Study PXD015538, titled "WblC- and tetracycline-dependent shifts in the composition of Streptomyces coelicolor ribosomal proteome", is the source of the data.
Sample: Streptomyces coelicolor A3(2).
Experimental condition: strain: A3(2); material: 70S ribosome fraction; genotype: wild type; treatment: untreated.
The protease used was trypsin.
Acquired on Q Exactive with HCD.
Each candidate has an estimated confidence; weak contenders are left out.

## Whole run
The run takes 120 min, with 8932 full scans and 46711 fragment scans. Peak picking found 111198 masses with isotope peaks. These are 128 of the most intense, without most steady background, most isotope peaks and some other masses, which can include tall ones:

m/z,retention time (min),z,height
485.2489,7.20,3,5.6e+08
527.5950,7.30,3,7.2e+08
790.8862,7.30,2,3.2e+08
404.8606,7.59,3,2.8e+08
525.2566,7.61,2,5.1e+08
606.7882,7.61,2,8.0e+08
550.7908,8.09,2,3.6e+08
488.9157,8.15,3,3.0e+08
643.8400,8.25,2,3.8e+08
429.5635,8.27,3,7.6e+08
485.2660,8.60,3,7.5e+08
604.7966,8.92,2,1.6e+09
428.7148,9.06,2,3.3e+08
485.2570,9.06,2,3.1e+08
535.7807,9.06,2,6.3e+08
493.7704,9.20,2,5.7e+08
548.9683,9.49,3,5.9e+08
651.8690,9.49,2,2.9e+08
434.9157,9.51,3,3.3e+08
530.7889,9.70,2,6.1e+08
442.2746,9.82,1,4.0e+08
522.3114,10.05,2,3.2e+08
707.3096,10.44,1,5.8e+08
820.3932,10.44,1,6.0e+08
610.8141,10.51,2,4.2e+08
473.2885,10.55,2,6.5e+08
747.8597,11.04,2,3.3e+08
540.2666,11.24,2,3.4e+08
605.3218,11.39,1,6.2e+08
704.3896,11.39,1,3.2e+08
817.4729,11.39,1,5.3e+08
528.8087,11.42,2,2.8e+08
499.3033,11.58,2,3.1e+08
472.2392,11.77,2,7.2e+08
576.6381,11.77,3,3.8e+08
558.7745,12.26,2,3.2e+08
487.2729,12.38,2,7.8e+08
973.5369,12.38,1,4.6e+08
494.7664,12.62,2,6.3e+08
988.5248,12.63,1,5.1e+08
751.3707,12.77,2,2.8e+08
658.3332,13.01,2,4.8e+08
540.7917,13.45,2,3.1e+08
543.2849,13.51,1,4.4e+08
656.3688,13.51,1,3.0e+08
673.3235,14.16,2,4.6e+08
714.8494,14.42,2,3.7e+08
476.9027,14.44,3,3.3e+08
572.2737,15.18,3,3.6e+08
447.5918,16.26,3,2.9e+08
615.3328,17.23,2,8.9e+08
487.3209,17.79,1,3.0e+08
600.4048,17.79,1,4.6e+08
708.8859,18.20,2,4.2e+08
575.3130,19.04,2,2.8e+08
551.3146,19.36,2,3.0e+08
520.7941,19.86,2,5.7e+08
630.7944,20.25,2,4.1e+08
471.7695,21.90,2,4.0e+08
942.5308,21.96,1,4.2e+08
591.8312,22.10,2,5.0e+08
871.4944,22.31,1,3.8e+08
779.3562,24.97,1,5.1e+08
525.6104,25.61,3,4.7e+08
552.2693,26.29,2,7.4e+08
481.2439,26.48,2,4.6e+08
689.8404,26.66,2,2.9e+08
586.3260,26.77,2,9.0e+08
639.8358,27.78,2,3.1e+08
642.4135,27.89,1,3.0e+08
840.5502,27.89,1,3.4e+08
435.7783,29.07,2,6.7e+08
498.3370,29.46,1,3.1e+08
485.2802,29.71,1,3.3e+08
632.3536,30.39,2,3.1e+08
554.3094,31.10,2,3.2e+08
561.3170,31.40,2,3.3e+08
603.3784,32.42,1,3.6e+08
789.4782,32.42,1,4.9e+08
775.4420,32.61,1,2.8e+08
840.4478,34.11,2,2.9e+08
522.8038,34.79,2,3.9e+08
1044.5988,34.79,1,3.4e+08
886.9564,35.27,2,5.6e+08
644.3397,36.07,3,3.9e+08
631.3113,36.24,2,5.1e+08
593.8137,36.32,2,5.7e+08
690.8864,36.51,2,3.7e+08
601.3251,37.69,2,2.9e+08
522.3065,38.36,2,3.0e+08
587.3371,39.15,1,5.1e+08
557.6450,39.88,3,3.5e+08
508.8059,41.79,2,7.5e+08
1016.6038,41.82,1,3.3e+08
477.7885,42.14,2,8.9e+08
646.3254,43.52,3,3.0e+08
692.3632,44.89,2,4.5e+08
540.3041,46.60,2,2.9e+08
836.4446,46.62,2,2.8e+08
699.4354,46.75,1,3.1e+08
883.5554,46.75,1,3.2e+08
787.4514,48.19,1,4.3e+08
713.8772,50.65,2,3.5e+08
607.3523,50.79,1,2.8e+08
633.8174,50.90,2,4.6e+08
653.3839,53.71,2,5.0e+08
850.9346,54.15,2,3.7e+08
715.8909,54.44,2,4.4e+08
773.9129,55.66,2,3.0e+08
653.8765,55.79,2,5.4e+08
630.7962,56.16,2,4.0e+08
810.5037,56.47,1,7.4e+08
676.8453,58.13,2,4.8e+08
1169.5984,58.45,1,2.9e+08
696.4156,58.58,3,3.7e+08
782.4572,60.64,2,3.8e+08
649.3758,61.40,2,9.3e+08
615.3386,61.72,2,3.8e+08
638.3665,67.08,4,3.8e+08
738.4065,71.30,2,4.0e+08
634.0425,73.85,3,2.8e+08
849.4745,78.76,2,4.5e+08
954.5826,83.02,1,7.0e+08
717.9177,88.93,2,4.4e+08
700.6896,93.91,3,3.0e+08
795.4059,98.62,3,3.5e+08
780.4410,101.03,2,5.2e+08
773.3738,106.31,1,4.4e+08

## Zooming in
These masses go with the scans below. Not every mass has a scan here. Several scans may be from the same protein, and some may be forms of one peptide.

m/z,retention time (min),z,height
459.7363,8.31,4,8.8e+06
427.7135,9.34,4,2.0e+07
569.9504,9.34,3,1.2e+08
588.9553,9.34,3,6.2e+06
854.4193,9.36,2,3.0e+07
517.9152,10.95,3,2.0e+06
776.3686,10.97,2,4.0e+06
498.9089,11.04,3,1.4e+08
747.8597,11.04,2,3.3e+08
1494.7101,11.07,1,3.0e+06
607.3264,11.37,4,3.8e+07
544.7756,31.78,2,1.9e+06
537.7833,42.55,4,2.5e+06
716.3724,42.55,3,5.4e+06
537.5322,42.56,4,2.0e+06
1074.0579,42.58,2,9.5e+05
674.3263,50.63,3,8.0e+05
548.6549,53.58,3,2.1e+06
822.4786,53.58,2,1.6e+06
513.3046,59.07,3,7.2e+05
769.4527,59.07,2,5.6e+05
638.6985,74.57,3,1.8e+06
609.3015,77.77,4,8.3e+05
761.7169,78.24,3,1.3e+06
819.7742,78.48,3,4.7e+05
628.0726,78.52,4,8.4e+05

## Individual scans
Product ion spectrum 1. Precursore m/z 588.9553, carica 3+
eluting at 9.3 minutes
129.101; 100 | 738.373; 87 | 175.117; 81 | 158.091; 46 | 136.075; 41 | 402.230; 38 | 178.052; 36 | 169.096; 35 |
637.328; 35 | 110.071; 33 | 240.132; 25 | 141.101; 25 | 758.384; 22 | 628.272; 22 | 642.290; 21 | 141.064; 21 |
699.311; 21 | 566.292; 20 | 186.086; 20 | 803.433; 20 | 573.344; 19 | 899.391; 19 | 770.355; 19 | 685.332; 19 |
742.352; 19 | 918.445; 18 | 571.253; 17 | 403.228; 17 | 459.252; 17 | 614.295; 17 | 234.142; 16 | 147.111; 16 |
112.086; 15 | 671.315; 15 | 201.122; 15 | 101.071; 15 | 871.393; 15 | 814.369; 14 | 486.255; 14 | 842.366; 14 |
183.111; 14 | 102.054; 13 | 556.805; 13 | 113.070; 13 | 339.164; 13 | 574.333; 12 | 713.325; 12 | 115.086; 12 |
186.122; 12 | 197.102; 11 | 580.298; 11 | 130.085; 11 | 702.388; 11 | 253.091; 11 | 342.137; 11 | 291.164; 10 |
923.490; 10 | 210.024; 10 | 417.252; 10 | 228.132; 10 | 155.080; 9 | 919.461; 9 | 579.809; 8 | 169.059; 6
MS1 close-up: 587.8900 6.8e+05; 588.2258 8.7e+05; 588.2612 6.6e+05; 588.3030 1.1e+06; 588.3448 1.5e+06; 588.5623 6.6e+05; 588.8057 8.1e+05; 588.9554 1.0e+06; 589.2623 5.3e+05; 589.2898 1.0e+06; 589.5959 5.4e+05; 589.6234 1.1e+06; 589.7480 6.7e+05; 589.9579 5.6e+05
Fragment ions:
y6	738.373
y1	175.117
y1-NH3	158.091
Imm-Y	136.075
y5	637.328
b8	642.290
y4	566.292
internal GGA	186.086
a9	685.332
b7	571.253
y3	403.228
a8	614.295
Imm-R-NH3	112.086
a10	814.369
b10	842.366
Imm-E	102.054
b9	713.325
b2-NH3	197.102
y7	923.490
Top candidate: GRDGGAGAAEK[Carbamidomethyl]TAYVER, 65%; or anything else, 35%

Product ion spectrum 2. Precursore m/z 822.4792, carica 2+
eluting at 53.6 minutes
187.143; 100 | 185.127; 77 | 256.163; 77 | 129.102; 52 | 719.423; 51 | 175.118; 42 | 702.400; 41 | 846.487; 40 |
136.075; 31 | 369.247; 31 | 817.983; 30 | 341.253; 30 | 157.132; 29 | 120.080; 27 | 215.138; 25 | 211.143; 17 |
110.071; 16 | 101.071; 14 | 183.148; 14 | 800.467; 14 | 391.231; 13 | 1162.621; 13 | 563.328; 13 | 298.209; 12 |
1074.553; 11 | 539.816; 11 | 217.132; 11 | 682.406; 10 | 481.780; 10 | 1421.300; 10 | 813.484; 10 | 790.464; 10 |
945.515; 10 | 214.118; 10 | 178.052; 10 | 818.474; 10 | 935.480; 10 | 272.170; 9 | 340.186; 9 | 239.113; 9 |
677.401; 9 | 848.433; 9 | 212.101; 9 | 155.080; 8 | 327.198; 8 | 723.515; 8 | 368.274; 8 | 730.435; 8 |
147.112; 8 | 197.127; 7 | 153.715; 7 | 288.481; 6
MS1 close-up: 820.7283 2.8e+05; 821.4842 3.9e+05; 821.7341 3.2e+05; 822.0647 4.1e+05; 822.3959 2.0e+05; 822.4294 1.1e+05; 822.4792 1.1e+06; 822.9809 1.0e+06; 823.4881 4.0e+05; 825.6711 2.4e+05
Fragment ions:
b2	185.127
b3	256.163
y6	719.423
y1	175.118
y6-NH3	702.400
b4	369.247
a4	341.253
a2	157.132
y11	1162.621
internal ALL	298.209
y10-NH3	1074.553
b7	682.406
y9++	481.780
prec-H2O++	813.484
y7	790.464
y9-NH3	945.515
y2	272.170
Top candidate: LAALLAEATAPPPRPR, 99%

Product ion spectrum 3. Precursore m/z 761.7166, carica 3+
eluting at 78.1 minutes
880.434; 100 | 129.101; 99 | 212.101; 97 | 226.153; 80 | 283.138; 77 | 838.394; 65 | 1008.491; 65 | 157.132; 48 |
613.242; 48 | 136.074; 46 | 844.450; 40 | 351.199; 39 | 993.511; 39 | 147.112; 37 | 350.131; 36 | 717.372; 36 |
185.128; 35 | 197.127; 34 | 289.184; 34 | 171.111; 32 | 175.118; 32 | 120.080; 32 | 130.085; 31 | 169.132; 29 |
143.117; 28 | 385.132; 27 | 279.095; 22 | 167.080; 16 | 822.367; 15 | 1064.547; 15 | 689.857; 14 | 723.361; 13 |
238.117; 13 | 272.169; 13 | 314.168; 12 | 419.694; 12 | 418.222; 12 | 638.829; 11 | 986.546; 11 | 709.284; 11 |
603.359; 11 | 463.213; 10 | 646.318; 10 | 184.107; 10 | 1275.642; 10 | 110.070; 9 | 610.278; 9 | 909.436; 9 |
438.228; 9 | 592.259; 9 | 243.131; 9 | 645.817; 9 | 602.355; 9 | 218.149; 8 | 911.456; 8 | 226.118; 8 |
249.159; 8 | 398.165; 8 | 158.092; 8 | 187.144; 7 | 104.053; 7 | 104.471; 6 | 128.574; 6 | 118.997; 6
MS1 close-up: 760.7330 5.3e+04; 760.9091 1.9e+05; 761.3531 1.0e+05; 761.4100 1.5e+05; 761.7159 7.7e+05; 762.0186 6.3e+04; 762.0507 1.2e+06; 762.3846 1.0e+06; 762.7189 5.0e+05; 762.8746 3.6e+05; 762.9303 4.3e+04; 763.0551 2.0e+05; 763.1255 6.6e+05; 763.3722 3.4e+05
Fragment ions:
y8	880.434
y1-H2O	129.101
internal PNA	283.138
y16++	838.394
b10	1008.491
internal PDGDLD	613.242
Imm-Y	136.074
y9	993.511
y1	147.112
internal YDA	350.131
y7	717.372
y3	289.184
b2	171.111
y1-NH3	130.085
a2	143.117
internal PDGD	385.132
y10	1064.547
internal AIE	314.168
y4	418.222
internal AIYD	463.213
b13++ isotope	646.318
y12	1275.642
internal PKPDGD	610.278
b9-H2O++	438.228
b13++	645.817
y6	602.355
y2	218.149
internal DPNA	398.165
Top candidate: VAPKPDGDLDPNAIYDAIEAAK, 98%

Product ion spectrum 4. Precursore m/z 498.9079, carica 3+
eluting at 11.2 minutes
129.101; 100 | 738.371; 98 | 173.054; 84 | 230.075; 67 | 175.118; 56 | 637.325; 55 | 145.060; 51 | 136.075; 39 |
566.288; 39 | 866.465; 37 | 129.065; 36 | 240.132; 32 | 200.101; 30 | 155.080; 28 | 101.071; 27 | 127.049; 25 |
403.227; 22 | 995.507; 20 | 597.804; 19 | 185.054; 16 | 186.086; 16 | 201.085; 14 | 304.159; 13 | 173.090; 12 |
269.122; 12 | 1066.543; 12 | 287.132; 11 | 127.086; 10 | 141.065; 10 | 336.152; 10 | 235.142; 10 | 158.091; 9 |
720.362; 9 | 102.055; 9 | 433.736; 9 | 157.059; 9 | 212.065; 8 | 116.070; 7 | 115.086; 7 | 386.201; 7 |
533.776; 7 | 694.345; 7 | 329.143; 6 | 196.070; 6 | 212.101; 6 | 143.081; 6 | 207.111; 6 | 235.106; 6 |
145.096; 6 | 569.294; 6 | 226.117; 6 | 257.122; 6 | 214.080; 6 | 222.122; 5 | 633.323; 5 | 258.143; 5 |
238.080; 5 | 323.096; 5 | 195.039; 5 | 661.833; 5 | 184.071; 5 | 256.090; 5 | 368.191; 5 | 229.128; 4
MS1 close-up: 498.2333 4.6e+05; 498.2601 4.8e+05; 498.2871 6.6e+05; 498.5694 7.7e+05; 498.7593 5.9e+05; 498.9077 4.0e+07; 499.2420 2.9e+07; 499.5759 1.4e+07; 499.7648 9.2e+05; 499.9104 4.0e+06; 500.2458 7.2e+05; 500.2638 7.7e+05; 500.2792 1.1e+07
Fragment ions:
y6	738.371
b2	173.054
b3	230.075
y1	175.118
y5	637.325
a2	145.060
Imm-Y	136.075
y4	566.288
y7	866.465
internal GA	129.065
internal EK-H2O	240.132
internal AGA	200.101
internal TA-H2O	155.080
internal GA-CO	101.071
y3	403.227
y8	995.507
y11++	597.804
internal GGA	186.086
internal AE	201.085
y2	304.159
internal TA	173.090
y9	1066.543
y2-NH3	287.132
internal TAY	336.152
y1-NH3	158.091
y6-H2O	720.362
Imm-E	102.055
y7++	433.736
b3-H2O	212.065
internal AA-CO	115.086
y3-NH3	386.201
y9++	533.776
internal GAAE	329.143
internal AA	143.081
internal AY-CO	207.111
internal AY	235.106
internal TA-CO	145.096
y10++	569.294
internal GAGA	257.122
y12++	633.323
internal EK	258.143
y13++	661.833
Top candidate: DGGAGAAEKTAYVER, 99%

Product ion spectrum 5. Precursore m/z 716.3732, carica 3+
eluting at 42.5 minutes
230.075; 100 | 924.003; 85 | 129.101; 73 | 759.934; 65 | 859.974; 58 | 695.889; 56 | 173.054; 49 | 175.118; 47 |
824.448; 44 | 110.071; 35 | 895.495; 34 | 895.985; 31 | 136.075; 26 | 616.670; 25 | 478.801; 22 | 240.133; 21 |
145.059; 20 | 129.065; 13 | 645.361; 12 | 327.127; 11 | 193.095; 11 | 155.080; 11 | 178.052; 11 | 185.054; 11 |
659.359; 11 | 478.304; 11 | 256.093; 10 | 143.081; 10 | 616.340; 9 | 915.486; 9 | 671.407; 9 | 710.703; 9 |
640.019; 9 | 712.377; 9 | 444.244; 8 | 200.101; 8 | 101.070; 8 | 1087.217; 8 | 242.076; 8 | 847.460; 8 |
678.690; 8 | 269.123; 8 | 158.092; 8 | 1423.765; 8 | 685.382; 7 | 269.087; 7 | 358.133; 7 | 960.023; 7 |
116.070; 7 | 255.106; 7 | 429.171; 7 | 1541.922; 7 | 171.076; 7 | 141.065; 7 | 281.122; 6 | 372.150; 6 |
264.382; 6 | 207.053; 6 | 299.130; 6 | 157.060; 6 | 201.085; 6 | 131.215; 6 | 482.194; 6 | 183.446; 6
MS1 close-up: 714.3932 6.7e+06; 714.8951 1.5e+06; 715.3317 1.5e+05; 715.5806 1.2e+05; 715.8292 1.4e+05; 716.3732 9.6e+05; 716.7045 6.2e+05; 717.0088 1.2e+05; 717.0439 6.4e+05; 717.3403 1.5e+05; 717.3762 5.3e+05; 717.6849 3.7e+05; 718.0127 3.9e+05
Relative to scan 4, this peptide measures about 652.40 Da heavier. Shared peaks include scan 4's b2, b3 and y1. Moved by the same mass, divided by the ion's charge: that scan's y7++ to 759.934 (y13++ here), y9++ to 859.974 (y15++ here), y10++ to 895.495 (y16++ here), y11++ to 924.003 (y17++ here).
Fragment ions:
b3	230.075
y17++	924.003
y13++	759.934
y15++	859.974
y12++	695.889
b2	173.054
y1	175.118
y14++	824.448
y16++	895.495
Imm-Y	136.075
a2	145.059
internal GA	129.065
y11++	645.361
internal AA	143.081
y17-NH3++	915.486
y6	671.407
prec-NH3+++	710.703
y18+++	640.019
internal AGA	200.101
internal GA-CO	101.070
y1-NH3	158.092
b5	358.133
b6	429.171
internal AE	201.085
b7-H2O	482.194
Top candidate: DGGAGAAEKTAYVERVVAINR, 99%

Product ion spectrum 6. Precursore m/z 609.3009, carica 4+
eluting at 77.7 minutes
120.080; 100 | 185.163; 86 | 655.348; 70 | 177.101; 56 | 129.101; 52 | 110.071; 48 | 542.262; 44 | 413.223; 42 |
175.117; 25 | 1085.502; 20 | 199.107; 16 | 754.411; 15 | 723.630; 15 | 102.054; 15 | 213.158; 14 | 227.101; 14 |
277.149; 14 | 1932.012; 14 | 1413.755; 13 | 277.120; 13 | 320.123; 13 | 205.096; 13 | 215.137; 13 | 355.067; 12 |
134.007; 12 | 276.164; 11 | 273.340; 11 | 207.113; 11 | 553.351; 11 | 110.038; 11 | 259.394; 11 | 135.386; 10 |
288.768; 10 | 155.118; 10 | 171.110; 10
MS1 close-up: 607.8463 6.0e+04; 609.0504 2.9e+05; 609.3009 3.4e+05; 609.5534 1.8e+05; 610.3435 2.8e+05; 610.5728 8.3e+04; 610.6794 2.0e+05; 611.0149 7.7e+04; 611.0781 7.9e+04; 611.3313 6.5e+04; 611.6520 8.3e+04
Fragment ions:
Imm-F	120.080
a2	185.163
y5	655.348
internal GF-CO	177.101
Imm-H	110.071
y4	542.262
y3	413.223
y1	175.117
y9	1085.502
internal PE-CO	199.107
y6	754.411
Imm-E	102.054
b2	213.158
internal PE	227.101
internal GFD	320.123
internal GF	205.096
y2	276.164
y3++	207.113
internal LG	171.110
Top candidate: VLGFDPEKSFEVSDEVIEHTR isolated at M+1, 90%

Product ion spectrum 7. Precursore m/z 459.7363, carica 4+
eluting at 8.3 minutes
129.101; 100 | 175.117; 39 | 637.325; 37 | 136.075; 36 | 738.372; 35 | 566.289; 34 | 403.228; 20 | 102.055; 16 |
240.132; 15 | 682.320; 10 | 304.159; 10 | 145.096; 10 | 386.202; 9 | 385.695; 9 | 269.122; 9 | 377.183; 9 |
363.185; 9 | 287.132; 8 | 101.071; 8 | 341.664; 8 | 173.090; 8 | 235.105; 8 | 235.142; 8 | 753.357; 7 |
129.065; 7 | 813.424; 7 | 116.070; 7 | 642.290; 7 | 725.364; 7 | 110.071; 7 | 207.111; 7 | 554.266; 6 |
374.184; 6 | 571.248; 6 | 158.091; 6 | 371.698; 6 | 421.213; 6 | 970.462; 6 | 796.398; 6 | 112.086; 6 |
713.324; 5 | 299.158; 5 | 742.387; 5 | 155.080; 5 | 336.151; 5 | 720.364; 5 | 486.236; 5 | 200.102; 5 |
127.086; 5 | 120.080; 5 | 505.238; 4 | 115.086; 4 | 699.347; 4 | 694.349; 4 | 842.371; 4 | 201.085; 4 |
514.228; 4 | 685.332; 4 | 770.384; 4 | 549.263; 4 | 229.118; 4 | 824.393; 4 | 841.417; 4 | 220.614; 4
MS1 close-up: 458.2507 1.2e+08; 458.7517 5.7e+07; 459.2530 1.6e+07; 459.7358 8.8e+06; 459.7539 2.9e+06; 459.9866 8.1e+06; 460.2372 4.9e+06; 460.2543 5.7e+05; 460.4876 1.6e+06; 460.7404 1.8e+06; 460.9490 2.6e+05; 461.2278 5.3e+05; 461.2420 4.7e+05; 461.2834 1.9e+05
Relative to scan 4, the neutral mass is about 341.21 Da heavier. Shared peaks include scan 4's y1, y2, y3, y4, y5 and y6.
Fragment ions:
y1	175.117
y5	637.325
Imm-Y	136.075
y6	738.372
y4	566.289
y3	403.228
Imm-E	102.055
b8-NH3	682.320
y2	304.159
internal TA-CO	145.096
y3-NH3	386.202
b9++	385.695
b9-NH3++	377.183
y2-NH3	287.132
internal GA-CO	101.071
b8-NH3++	341.664
internal TA	173.090
internal AY	235.105
b9-NH3	753.357
internal GA	129.065
a10	813.424
internal AY-CO	207.111
b6-NH3	554.266
y1-NH3	158.091
b10++	421.213
b11	970.462
Imm-R-NH3	112.086
a9	742.387
internal TA-H2O	155.080
internal TAY	336.151
y6-H2O	720.364
internal AGA	200.102
b8	699.347
internal AE	201.085
b9	770.384
y4-NH3	549.263
internal VE	229.118
b10-NH3	824.393
b10	841.417
b4-NH3++	220.614
Top candidate: KGRDGGAGAAEKTAYVER, 99%

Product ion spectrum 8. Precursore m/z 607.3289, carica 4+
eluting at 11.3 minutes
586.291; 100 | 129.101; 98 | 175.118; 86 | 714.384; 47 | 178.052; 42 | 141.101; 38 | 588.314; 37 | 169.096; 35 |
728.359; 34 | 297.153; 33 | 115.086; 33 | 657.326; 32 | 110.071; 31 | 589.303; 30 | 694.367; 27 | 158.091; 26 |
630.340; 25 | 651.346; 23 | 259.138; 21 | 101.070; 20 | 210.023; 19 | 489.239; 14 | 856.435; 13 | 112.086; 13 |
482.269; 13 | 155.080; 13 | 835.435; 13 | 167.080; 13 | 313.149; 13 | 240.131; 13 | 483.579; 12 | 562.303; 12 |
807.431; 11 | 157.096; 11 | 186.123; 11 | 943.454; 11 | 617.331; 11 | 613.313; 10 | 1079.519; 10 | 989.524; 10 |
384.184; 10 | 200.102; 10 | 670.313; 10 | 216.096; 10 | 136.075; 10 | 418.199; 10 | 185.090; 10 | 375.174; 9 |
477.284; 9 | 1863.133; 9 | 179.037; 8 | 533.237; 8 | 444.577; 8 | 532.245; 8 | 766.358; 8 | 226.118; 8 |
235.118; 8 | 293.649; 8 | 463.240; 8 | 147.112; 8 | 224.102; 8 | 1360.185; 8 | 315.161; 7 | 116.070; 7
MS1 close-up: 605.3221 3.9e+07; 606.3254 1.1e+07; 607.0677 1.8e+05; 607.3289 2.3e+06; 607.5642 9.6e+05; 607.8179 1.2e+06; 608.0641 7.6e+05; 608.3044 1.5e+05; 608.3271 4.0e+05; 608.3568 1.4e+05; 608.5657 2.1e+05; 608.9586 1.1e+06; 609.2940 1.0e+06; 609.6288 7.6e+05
Fragment ions: no assignments
Top candidate: no reliable match

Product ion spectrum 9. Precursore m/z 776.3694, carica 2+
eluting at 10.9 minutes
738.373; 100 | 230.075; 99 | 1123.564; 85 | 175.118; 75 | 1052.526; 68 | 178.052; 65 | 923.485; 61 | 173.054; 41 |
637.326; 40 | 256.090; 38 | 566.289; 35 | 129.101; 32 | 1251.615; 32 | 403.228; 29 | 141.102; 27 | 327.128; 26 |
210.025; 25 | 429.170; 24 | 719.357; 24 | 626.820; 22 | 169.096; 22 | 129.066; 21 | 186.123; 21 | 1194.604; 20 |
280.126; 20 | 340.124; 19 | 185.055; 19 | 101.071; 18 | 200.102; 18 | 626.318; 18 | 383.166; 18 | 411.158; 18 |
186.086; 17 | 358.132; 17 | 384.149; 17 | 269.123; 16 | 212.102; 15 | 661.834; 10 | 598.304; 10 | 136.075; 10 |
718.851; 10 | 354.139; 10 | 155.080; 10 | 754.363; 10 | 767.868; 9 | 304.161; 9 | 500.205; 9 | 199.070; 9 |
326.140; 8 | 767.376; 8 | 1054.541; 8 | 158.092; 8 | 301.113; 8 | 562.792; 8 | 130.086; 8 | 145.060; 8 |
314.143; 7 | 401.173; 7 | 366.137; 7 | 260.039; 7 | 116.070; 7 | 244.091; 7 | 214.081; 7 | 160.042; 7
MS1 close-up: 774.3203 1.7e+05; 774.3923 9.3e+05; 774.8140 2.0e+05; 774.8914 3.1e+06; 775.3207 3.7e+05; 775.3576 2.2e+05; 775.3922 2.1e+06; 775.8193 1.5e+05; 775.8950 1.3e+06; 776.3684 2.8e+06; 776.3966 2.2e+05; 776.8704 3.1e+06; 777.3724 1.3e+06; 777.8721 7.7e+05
Compared with scan 4, this peptide measures about 57.02 Da heavier. Recurring here: scan 4's b2, b3, y1, y2, y3, y4, y5 and y6. Moved by the same mass, divided by the ion's charge: that scan's y7 to 923.485, y8 to 1052.526, y9 to 1123.564, y11++ to 626.318, y12++ to 661.834.
Fragment ions:
y6	738.373
b3	230.075
y9	1123.564
y1	175.118
y8	1052.526
y7	923.485
b2	173.054
y5	637.326
y4	566.289
y11	1251.615
y3	403.228
b6	429.170
y11++ isotope	626.820
internal GA	129.066
y10	1194.604
b5-H2O	340.124
internal GA-CO	101.071
internal AGA	200.102
y11++	626.318
b6-H2O	411.158
internal GGA	186.086
b5	358.132
y12++	661.834
Imm-Y	136.075
y14++	718.851
y2	304.161
b7	500.205
y1-NH3	158.092
b4	301.113
a2	145.060
a6	401.173
Top candidate: DGGAGAAEK[Carbamidomethyl]TAYVER, 90%

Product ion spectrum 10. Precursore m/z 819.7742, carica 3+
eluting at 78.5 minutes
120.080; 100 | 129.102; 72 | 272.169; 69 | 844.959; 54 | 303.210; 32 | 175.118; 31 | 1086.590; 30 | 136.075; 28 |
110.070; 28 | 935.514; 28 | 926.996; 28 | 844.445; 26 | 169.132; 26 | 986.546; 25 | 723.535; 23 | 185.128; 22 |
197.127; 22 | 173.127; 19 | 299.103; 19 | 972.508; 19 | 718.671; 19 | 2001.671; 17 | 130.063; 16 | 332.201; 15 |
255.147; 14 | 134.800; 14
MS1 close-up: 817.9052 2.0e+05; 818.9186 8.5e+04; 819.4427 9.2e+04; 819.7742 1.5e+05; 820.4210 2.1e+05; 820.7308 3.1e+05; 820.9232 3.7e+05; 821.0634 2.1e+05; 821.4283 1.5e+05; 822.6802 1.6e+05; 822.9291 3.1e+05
Fragment ions: no assignments
Top candidate: unknown

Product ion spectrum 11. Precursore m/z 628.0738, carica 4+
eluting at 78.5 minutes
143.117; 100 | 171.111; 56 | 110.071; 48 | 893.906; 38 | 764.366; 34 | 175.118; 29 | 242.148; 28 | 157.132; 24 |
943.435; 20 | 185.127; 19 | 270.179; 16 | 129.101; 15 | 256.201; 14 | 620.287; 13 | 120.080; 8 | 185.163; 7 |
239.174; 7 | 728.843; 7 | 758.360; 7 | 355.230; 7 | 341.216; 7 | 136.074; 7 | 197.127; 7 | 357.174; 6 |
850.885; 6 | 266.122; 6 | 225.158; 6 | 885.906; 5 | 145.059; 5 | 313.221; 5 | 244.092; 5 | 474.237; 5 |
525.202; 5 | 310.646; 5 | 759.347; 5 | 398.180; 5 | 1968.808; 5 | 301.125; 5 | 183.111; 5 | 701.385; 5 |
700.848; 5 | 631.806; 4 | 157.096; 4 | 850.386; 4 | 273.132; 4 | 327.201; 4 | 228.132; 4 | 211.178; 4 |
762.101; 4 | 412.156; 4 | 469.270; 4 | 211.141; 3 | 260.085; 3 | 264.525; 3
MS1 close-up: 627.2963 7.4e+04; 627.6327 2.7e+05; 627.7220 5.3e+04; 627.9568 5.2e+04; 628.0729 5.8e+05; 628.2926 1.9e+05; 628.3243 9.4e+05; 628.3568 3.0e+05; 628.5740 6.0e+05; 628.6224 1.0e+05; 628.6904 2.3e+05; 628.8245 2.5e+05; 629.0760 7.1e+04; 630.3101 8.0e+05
Fragment ions:
a2	143.117
b2	171.111
Imm-H	110.071
y16++	893.906
y13++	764.366
y1	175.118
internal GLA	242.148
internal LA-CO	157.132
y17++	943.435
internal LA	185.127
b3	270.179
internal VG-CO	129.101
y4	620.287
y12++	728.843
internal GLAL	355.230
internal VGLA	341.216
y15++ isotope	850.885
internal AGH	266.122
internal SG	145.059
internal GDA	244.092
y7++	474.237
y4++	310.646
y10++	631.806
internal VG	157.096
y15++	850.386
b4	327.201
internal SGD	260.085
Top candidate: AVVGLALVSGDAGHLSDVLDRC[Carbamidomethyl]ER, 99%

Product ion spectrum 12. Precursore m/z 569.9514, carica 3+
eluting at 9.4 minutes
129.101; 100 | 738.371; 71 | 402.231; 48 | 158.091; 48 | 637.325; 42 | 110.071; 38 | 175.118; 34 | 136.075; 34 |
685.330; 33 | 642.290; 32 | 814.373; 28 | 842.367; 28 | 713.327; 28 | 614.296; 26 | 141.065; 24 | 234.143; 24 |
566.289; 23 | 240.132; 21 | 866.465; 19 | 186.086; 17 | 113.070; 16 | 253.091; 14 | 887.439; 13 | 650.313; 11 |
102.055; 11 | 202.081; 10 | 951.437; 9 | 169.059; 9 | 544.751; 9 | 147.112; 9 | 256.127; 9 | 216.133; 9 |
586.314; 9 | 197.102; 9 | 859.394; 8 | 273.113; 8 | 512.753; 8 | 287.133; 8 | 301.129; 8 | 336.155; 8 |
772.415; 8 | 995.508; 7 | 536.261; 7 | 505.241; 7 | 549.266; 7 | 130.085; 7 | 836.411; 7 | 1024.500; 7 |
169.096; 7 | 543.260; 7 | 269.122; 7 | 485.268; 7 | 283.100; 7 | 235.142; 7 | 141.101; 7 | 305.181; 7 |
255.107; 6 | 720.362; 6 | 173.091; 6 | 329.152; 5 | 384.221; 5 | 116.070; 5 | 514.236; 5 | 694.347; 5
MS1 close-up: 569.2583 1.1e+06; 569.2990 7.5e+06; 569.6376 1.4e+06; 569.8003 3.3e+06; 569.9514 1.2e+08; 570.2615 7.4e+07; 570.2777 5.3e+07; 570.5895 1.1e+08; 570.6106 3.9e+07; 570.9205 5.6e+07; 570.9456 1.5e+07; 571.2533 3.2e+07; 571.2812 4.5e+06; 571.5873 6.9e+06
Relative to scan 7, the neutral mass is about 128.08 Da lighter. The peaks in common include that scan's y1, y4, y5 and y6. Shifted by that mass: scan 7's b9 to 642.290 (b8 here), b10 to 713.327 (b9 here), b11 to 842.367 (b10 here).
Fragment ions:
y6	738.371
y1-NH3	158.091
y5	637.325
y1	175.118
Imm-Y	136.075
a9	685.330
b8	642.290
a10	814.373
b10	842.367
b9	713.327
a8	614.296
y4	566.289
y7	866.465
Imm-E	102.055
b2-NH3	197.102
y2-NH3	287.133
internal TAY	336.155
y8	995.508
b12++	536.261
y4-NH3	549.266
y6-H2O	720.362
b3	329.152
b6	514.236
Top candidate: GRDGGAGAAEKTAYVER, 99%
Probably mixed in: NANSAYHDSVTM[Oxidation]PASK (3+, m/z 570.25): y1 147.112, b2 186.086, y2 234.143, y3 305.181, y4 402.231, y6 650.313, y8 836.411, y9 951.437

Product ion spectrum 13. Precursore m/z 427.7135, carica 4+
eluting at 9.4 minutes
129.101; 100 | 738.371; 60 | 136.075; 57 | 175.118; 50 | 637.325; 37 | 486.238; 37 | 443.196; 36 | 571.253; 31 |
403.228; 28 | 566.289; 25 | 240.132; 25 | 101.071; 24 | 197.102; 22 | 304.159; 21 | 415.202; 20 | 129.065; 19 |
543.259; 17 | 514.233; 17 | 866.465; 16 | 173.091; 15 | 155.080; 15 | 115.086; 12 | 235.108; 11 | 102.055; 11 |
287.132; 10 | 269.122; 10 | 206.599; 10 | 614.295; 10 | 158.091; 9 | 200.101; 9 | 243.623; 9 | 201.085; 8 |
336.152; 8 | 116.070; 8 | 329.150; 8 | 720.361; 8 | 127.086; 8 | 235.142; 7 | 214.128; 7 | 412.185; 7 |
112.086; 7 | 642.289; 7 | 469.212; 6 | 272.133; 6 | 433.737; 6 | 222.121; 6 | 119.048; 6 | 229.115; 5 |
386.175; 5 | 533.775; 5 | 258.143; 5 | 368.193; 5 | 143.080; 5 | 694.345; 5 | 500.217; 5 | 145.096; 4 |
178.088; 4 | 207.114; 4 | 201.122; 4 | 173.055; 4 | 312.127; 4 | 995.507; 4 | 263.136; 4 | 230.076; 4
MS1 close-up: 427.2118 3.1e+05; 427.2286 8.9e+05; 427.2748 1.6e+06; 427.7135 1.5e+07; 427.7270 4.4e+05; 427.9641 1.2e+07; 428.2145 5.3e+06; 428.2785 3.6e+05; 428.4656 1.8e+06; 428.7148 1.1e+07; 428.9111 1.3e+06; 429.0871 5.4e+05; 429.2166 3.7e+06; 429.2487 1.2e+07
Same neutral mass as scan 12, in a different charge state and at about the same time. The peaks in common include scan 12's b6, b8, y1, y4, y5, y6, y7 and y8.
Fragment ions:
y6	738.371
Imm-Y	136.075
y1	175.118
y5	637.325
a6	486.238
b5	443.196
b7	571.253
y3	403.228
y4	566.289
internal EK-H2O	240.132
internal GA-CO	101.071
b2-NH3	197.102
y2	304.159
a5	415.202
internal GA	129.065
a7	543.259
b6	514.233
y7	866.465
internal TA	173.091
internal TA-H2O	155.080
internal AA-CO	115.086
Imm-E	102.055
y2-NH3	287.132
a8	614.295
y1-NH3	158.091
internal AGA	200.101
internal AE	201.085
internal TAY	336.152
b3	329.150
y6-H2O	720.361
internal YV-CO	235.142
b2	214.128
Imm-R-NH3	112.086
b8	642.289
internal RD	272.133
y7++	433.737
internal VE	229.115
b4	386.175
y9++	533.775
internal EK	258.143
internal AA	143.080
internal TA-CO	145.096
internal VE-CO	201.122
internal DG	173.055
b3-NH3	312.127
y8	995.507
internal YV	263.136
internal DGG	230.076
Top candidate: GRDGGAGAAEKTAYVER, 99%

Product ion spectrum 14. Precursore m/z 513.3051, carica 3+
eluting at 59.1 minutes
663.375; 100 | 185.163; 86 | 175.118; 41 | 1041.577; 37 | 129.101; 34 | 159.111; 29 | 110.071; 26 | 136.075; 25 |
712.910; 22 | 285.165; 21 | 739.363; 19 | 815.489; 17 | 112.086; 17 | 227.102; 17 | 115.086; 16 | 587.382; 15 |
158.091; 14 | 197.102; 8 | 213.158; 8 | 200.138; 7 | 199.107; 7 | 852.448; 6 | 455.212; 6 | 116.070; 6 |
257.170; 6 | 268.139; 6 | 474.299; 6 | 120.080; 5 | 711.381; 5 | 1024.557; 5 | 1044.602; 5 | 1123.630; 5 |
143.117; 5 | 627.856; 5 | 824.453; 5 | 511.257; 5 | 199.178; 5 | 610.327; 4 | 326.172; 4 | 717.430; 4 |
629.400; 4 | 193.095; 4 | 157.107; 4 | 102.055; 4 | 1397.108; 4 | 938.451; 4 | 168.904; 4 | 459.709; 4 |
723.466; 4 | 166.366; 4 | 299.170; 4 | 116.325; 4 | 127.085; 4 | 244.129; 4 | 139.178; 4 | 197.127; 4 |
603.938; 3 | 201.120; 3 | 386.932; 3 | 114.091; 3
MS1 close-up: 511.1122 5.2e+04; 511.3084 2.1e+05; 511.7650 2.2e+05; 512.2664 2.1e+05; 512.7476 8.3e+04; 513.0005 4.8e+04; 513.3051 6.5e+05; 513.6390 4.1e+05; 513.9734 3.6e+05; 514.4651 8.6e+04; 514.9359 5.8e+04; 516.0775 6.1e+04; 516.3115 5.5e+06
Fragment ions:
y12++	663.375
a2	185.163
y1	175.118
y9	1041.577
y13++	712.910
internal AGR	285.165
y7	815.489
Imm-R-NH3	112.086
internal PE	227.102
y5	587.382
y1-NH3	158.091
b2	213.158
internal PE-CO	199.107
internal PEVE	455.212
y4	474.299
y9-NH3	1024.557
y11++	627.856
y1-H2O	157.107
Imm-E	102.055
internal LS	201.120
Top candidate: LVAGRPEVELLSVR, 98%

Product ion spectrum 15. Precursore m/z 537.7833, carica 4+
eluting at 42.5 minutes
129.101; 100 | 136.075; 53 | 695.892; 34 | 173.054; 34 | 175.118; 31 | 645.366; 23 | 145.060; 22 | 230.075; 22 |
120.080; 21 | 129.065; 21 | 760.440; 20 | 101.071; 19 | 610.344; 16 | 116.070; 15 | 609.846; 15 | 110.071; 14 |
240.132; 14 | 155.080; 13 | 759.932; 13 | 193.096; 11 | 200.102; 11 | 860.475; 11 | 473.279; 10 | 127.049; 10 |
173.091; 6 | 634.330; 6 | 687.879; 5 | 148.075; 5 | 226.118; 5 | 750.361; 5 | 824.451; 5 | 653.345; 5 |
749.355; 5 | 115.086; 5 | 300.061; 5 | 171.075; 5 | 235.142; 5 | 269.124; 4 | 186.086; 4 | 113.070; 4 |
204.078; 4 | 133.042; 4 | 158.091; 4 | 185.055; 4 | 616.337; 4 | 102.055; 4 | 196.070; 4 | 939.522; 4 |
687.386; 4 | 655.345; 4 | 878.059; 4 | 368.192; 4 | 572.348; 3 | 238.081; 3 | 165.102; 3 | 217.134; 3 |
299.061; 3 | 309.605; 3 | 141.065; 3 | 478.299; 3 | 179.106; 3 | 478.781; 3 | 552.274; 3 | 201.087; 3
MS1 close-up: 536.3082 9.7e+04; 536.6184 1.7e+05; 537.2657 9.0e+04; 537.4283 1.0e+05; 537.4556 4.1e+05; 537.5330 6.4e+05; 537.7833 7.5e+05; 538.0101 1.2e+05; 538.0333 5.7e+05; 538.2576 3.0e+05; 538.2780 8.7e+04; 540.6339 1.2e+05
Fragment ions:
Imm-Y	136.075
y12++	695.892
b2	173.054
y1	175.118
y11++	645.366
a2	145.060
b3	230.075
y13++ isotope	760.440
y10++ isotope	610.344
y10++	609.846
y13++	759.932
internal AGA	200.102
y4	473.279
y14++	824.451
internal GGA	186.086
y1-NH3	158.091
y17+++	616.337
Imm-E	102.055
y8-NH3	939.522
y5	572.348
y8++	478.781
Top candidate: DGGAGAAEKTAYVERVVAINR isolated at M+1, 99%

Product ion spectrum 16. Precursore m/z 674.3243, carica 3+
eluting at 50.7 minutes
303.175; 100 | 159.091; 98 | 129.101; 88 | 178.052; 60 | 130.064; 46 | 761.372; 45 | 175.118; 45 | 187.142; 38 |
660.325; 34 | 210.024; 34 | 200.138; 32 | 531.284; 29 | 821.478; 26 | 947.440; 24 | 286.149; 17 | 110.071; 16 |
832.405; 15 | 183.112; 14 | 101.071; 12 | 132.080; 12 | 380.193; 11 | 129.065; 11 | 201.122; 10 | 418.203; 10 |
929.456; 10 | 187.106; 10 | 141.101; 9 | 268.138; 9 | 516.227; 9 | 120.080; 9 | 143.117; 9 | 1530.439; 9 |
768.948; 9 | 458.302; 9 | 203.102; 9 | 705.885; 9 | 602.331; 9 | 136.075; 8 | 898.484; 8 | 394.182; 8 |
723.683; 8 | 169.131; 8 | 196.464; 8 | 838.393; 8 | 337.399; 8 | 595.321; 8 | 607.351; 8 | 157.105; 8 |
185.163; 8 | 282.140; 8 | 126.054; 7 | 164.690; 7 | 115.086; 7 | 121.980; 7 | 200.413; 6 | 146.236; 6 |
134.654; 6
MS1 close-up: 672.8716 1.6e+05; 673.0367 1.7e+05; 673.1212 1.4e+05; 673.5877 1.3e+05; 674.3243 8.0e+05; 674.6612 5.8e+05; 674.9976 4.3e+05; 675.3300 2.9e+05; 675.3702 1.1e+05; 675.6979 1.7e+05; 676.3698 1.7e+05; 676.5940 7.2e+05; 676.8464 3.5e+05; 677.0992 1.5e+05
Fragment ions:
y2	303.175
Imm-W	159.091
y6	761.372
y1	175.118
y5	660.325
y4	531.284
y2-NH3	286.149
b8	832.405
Imm-Q	101.071
y3	418.203
internal PTTTD	516.227
y1-H2O	157.105
Top candidate: STKPTTTDLEWTELDQR, 90%

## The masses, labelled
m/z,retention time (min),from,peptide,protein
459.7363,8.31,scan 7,KGRDGGAGAAEKTAYVER,rpsE
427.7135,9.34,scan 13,GRDGGAGAAEKTAYVER,rpsE
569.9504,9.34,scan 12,GRDGGAGAAEKTAYVER,rpsE
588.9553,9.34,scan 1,GRDGGAGAAEK[Carbamidomethyl]TAYVER (uncertain),"rpsE, if the peptide is right"
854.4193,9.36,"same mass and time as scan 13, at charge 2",GRDGGAGAAEKTAYVER,rpsE
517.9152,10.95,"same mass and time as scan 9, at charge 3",DGGAGAAEK[Carbamidomethyl]TAYVER,rpsE
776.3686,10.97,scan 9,DGGAGAAEK[Carbamidomethyl]TAYVER,rpsE
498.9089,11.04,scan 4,DGGAGAAEKTAYVER,rpsE
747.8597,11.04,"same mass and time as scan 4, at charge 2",DGGAGAAEKTAYVER,rpsE
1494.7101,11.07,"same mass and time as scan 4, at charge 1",DGGAGAAEKTAYVER,rpsE
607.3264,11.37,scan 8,unlabelled,-
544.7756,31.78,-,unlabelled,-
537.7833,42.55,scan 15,DGGAGAAEKTAYVERVVAINR isolated at M+1,rpsE
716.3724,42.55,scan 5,DGGAGAAEKTAYVERVVAINR,rpsE
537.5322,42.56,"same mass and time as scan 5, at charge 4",DGGAGAAEKTAYVERVVAINR,rpsE
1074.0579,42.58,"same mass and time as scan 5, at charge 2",DGGAGAAEKTAYVERVVAINR,rpsE
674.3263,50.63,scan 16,STKPTTTDLEWTELDQR,tktA1
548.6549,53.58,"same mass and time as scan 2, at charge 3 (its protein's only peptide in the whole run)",LAALLAEATAPPPRPR,Prokaryotic-type class I peptide chain release factors domain-containing protein (Q9KXW3) (rests on one peptide)
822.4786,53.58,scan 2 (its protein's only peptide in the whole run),LAALLAEATAPPPRPR,Prokaryotic-type class I peptide chain release factors domain-containing protein (Q9KXW3) (rests on one peptide)
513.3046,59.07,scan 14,LVAGRPEVELLSVR,DUF503 domain-containing protein (Q9Z526)
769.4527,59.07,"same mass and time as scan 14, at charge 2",LVAGRPEVELLSVR,DUF503 domain-containing protein (Q9Z526)
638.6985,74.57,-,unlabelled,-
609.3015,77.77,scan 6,VLGFDPEKSFEVSDEVIEHTR isolated at M+1,tktA1
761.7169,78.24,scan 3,VAPKPDGDLDPNAIYDAIEAAK,tktA1
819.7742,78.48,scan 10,unlabelled,-
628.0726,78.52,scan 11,AVVGLALVSGDAGHLSDVLDRC[Carbamidomethyl]ER,DUF503 domain-containing protein (Q9Z526)

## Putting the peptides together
- Scans 3, 6 and 16: 3 peptides of Transketolase (tktA1, Q9XAC1). These scans cover residues 2-18, 230-251 and 295-315 of its 695 residues.
- Scans 4, 5, 7, 9, 12, 13 and 15: 4 peptides of Small ribosomal subunit protein uS5 (rpsE, P46790). These scans cover residues 20-43 of its 201 residues. Scan 1 may belong here too.
- Scans 11 and 14: 2 peptides of DUF503 domain-containing protein (SCO5707, Q9Z526). These scans cover residues 52-89 of its 97 residues.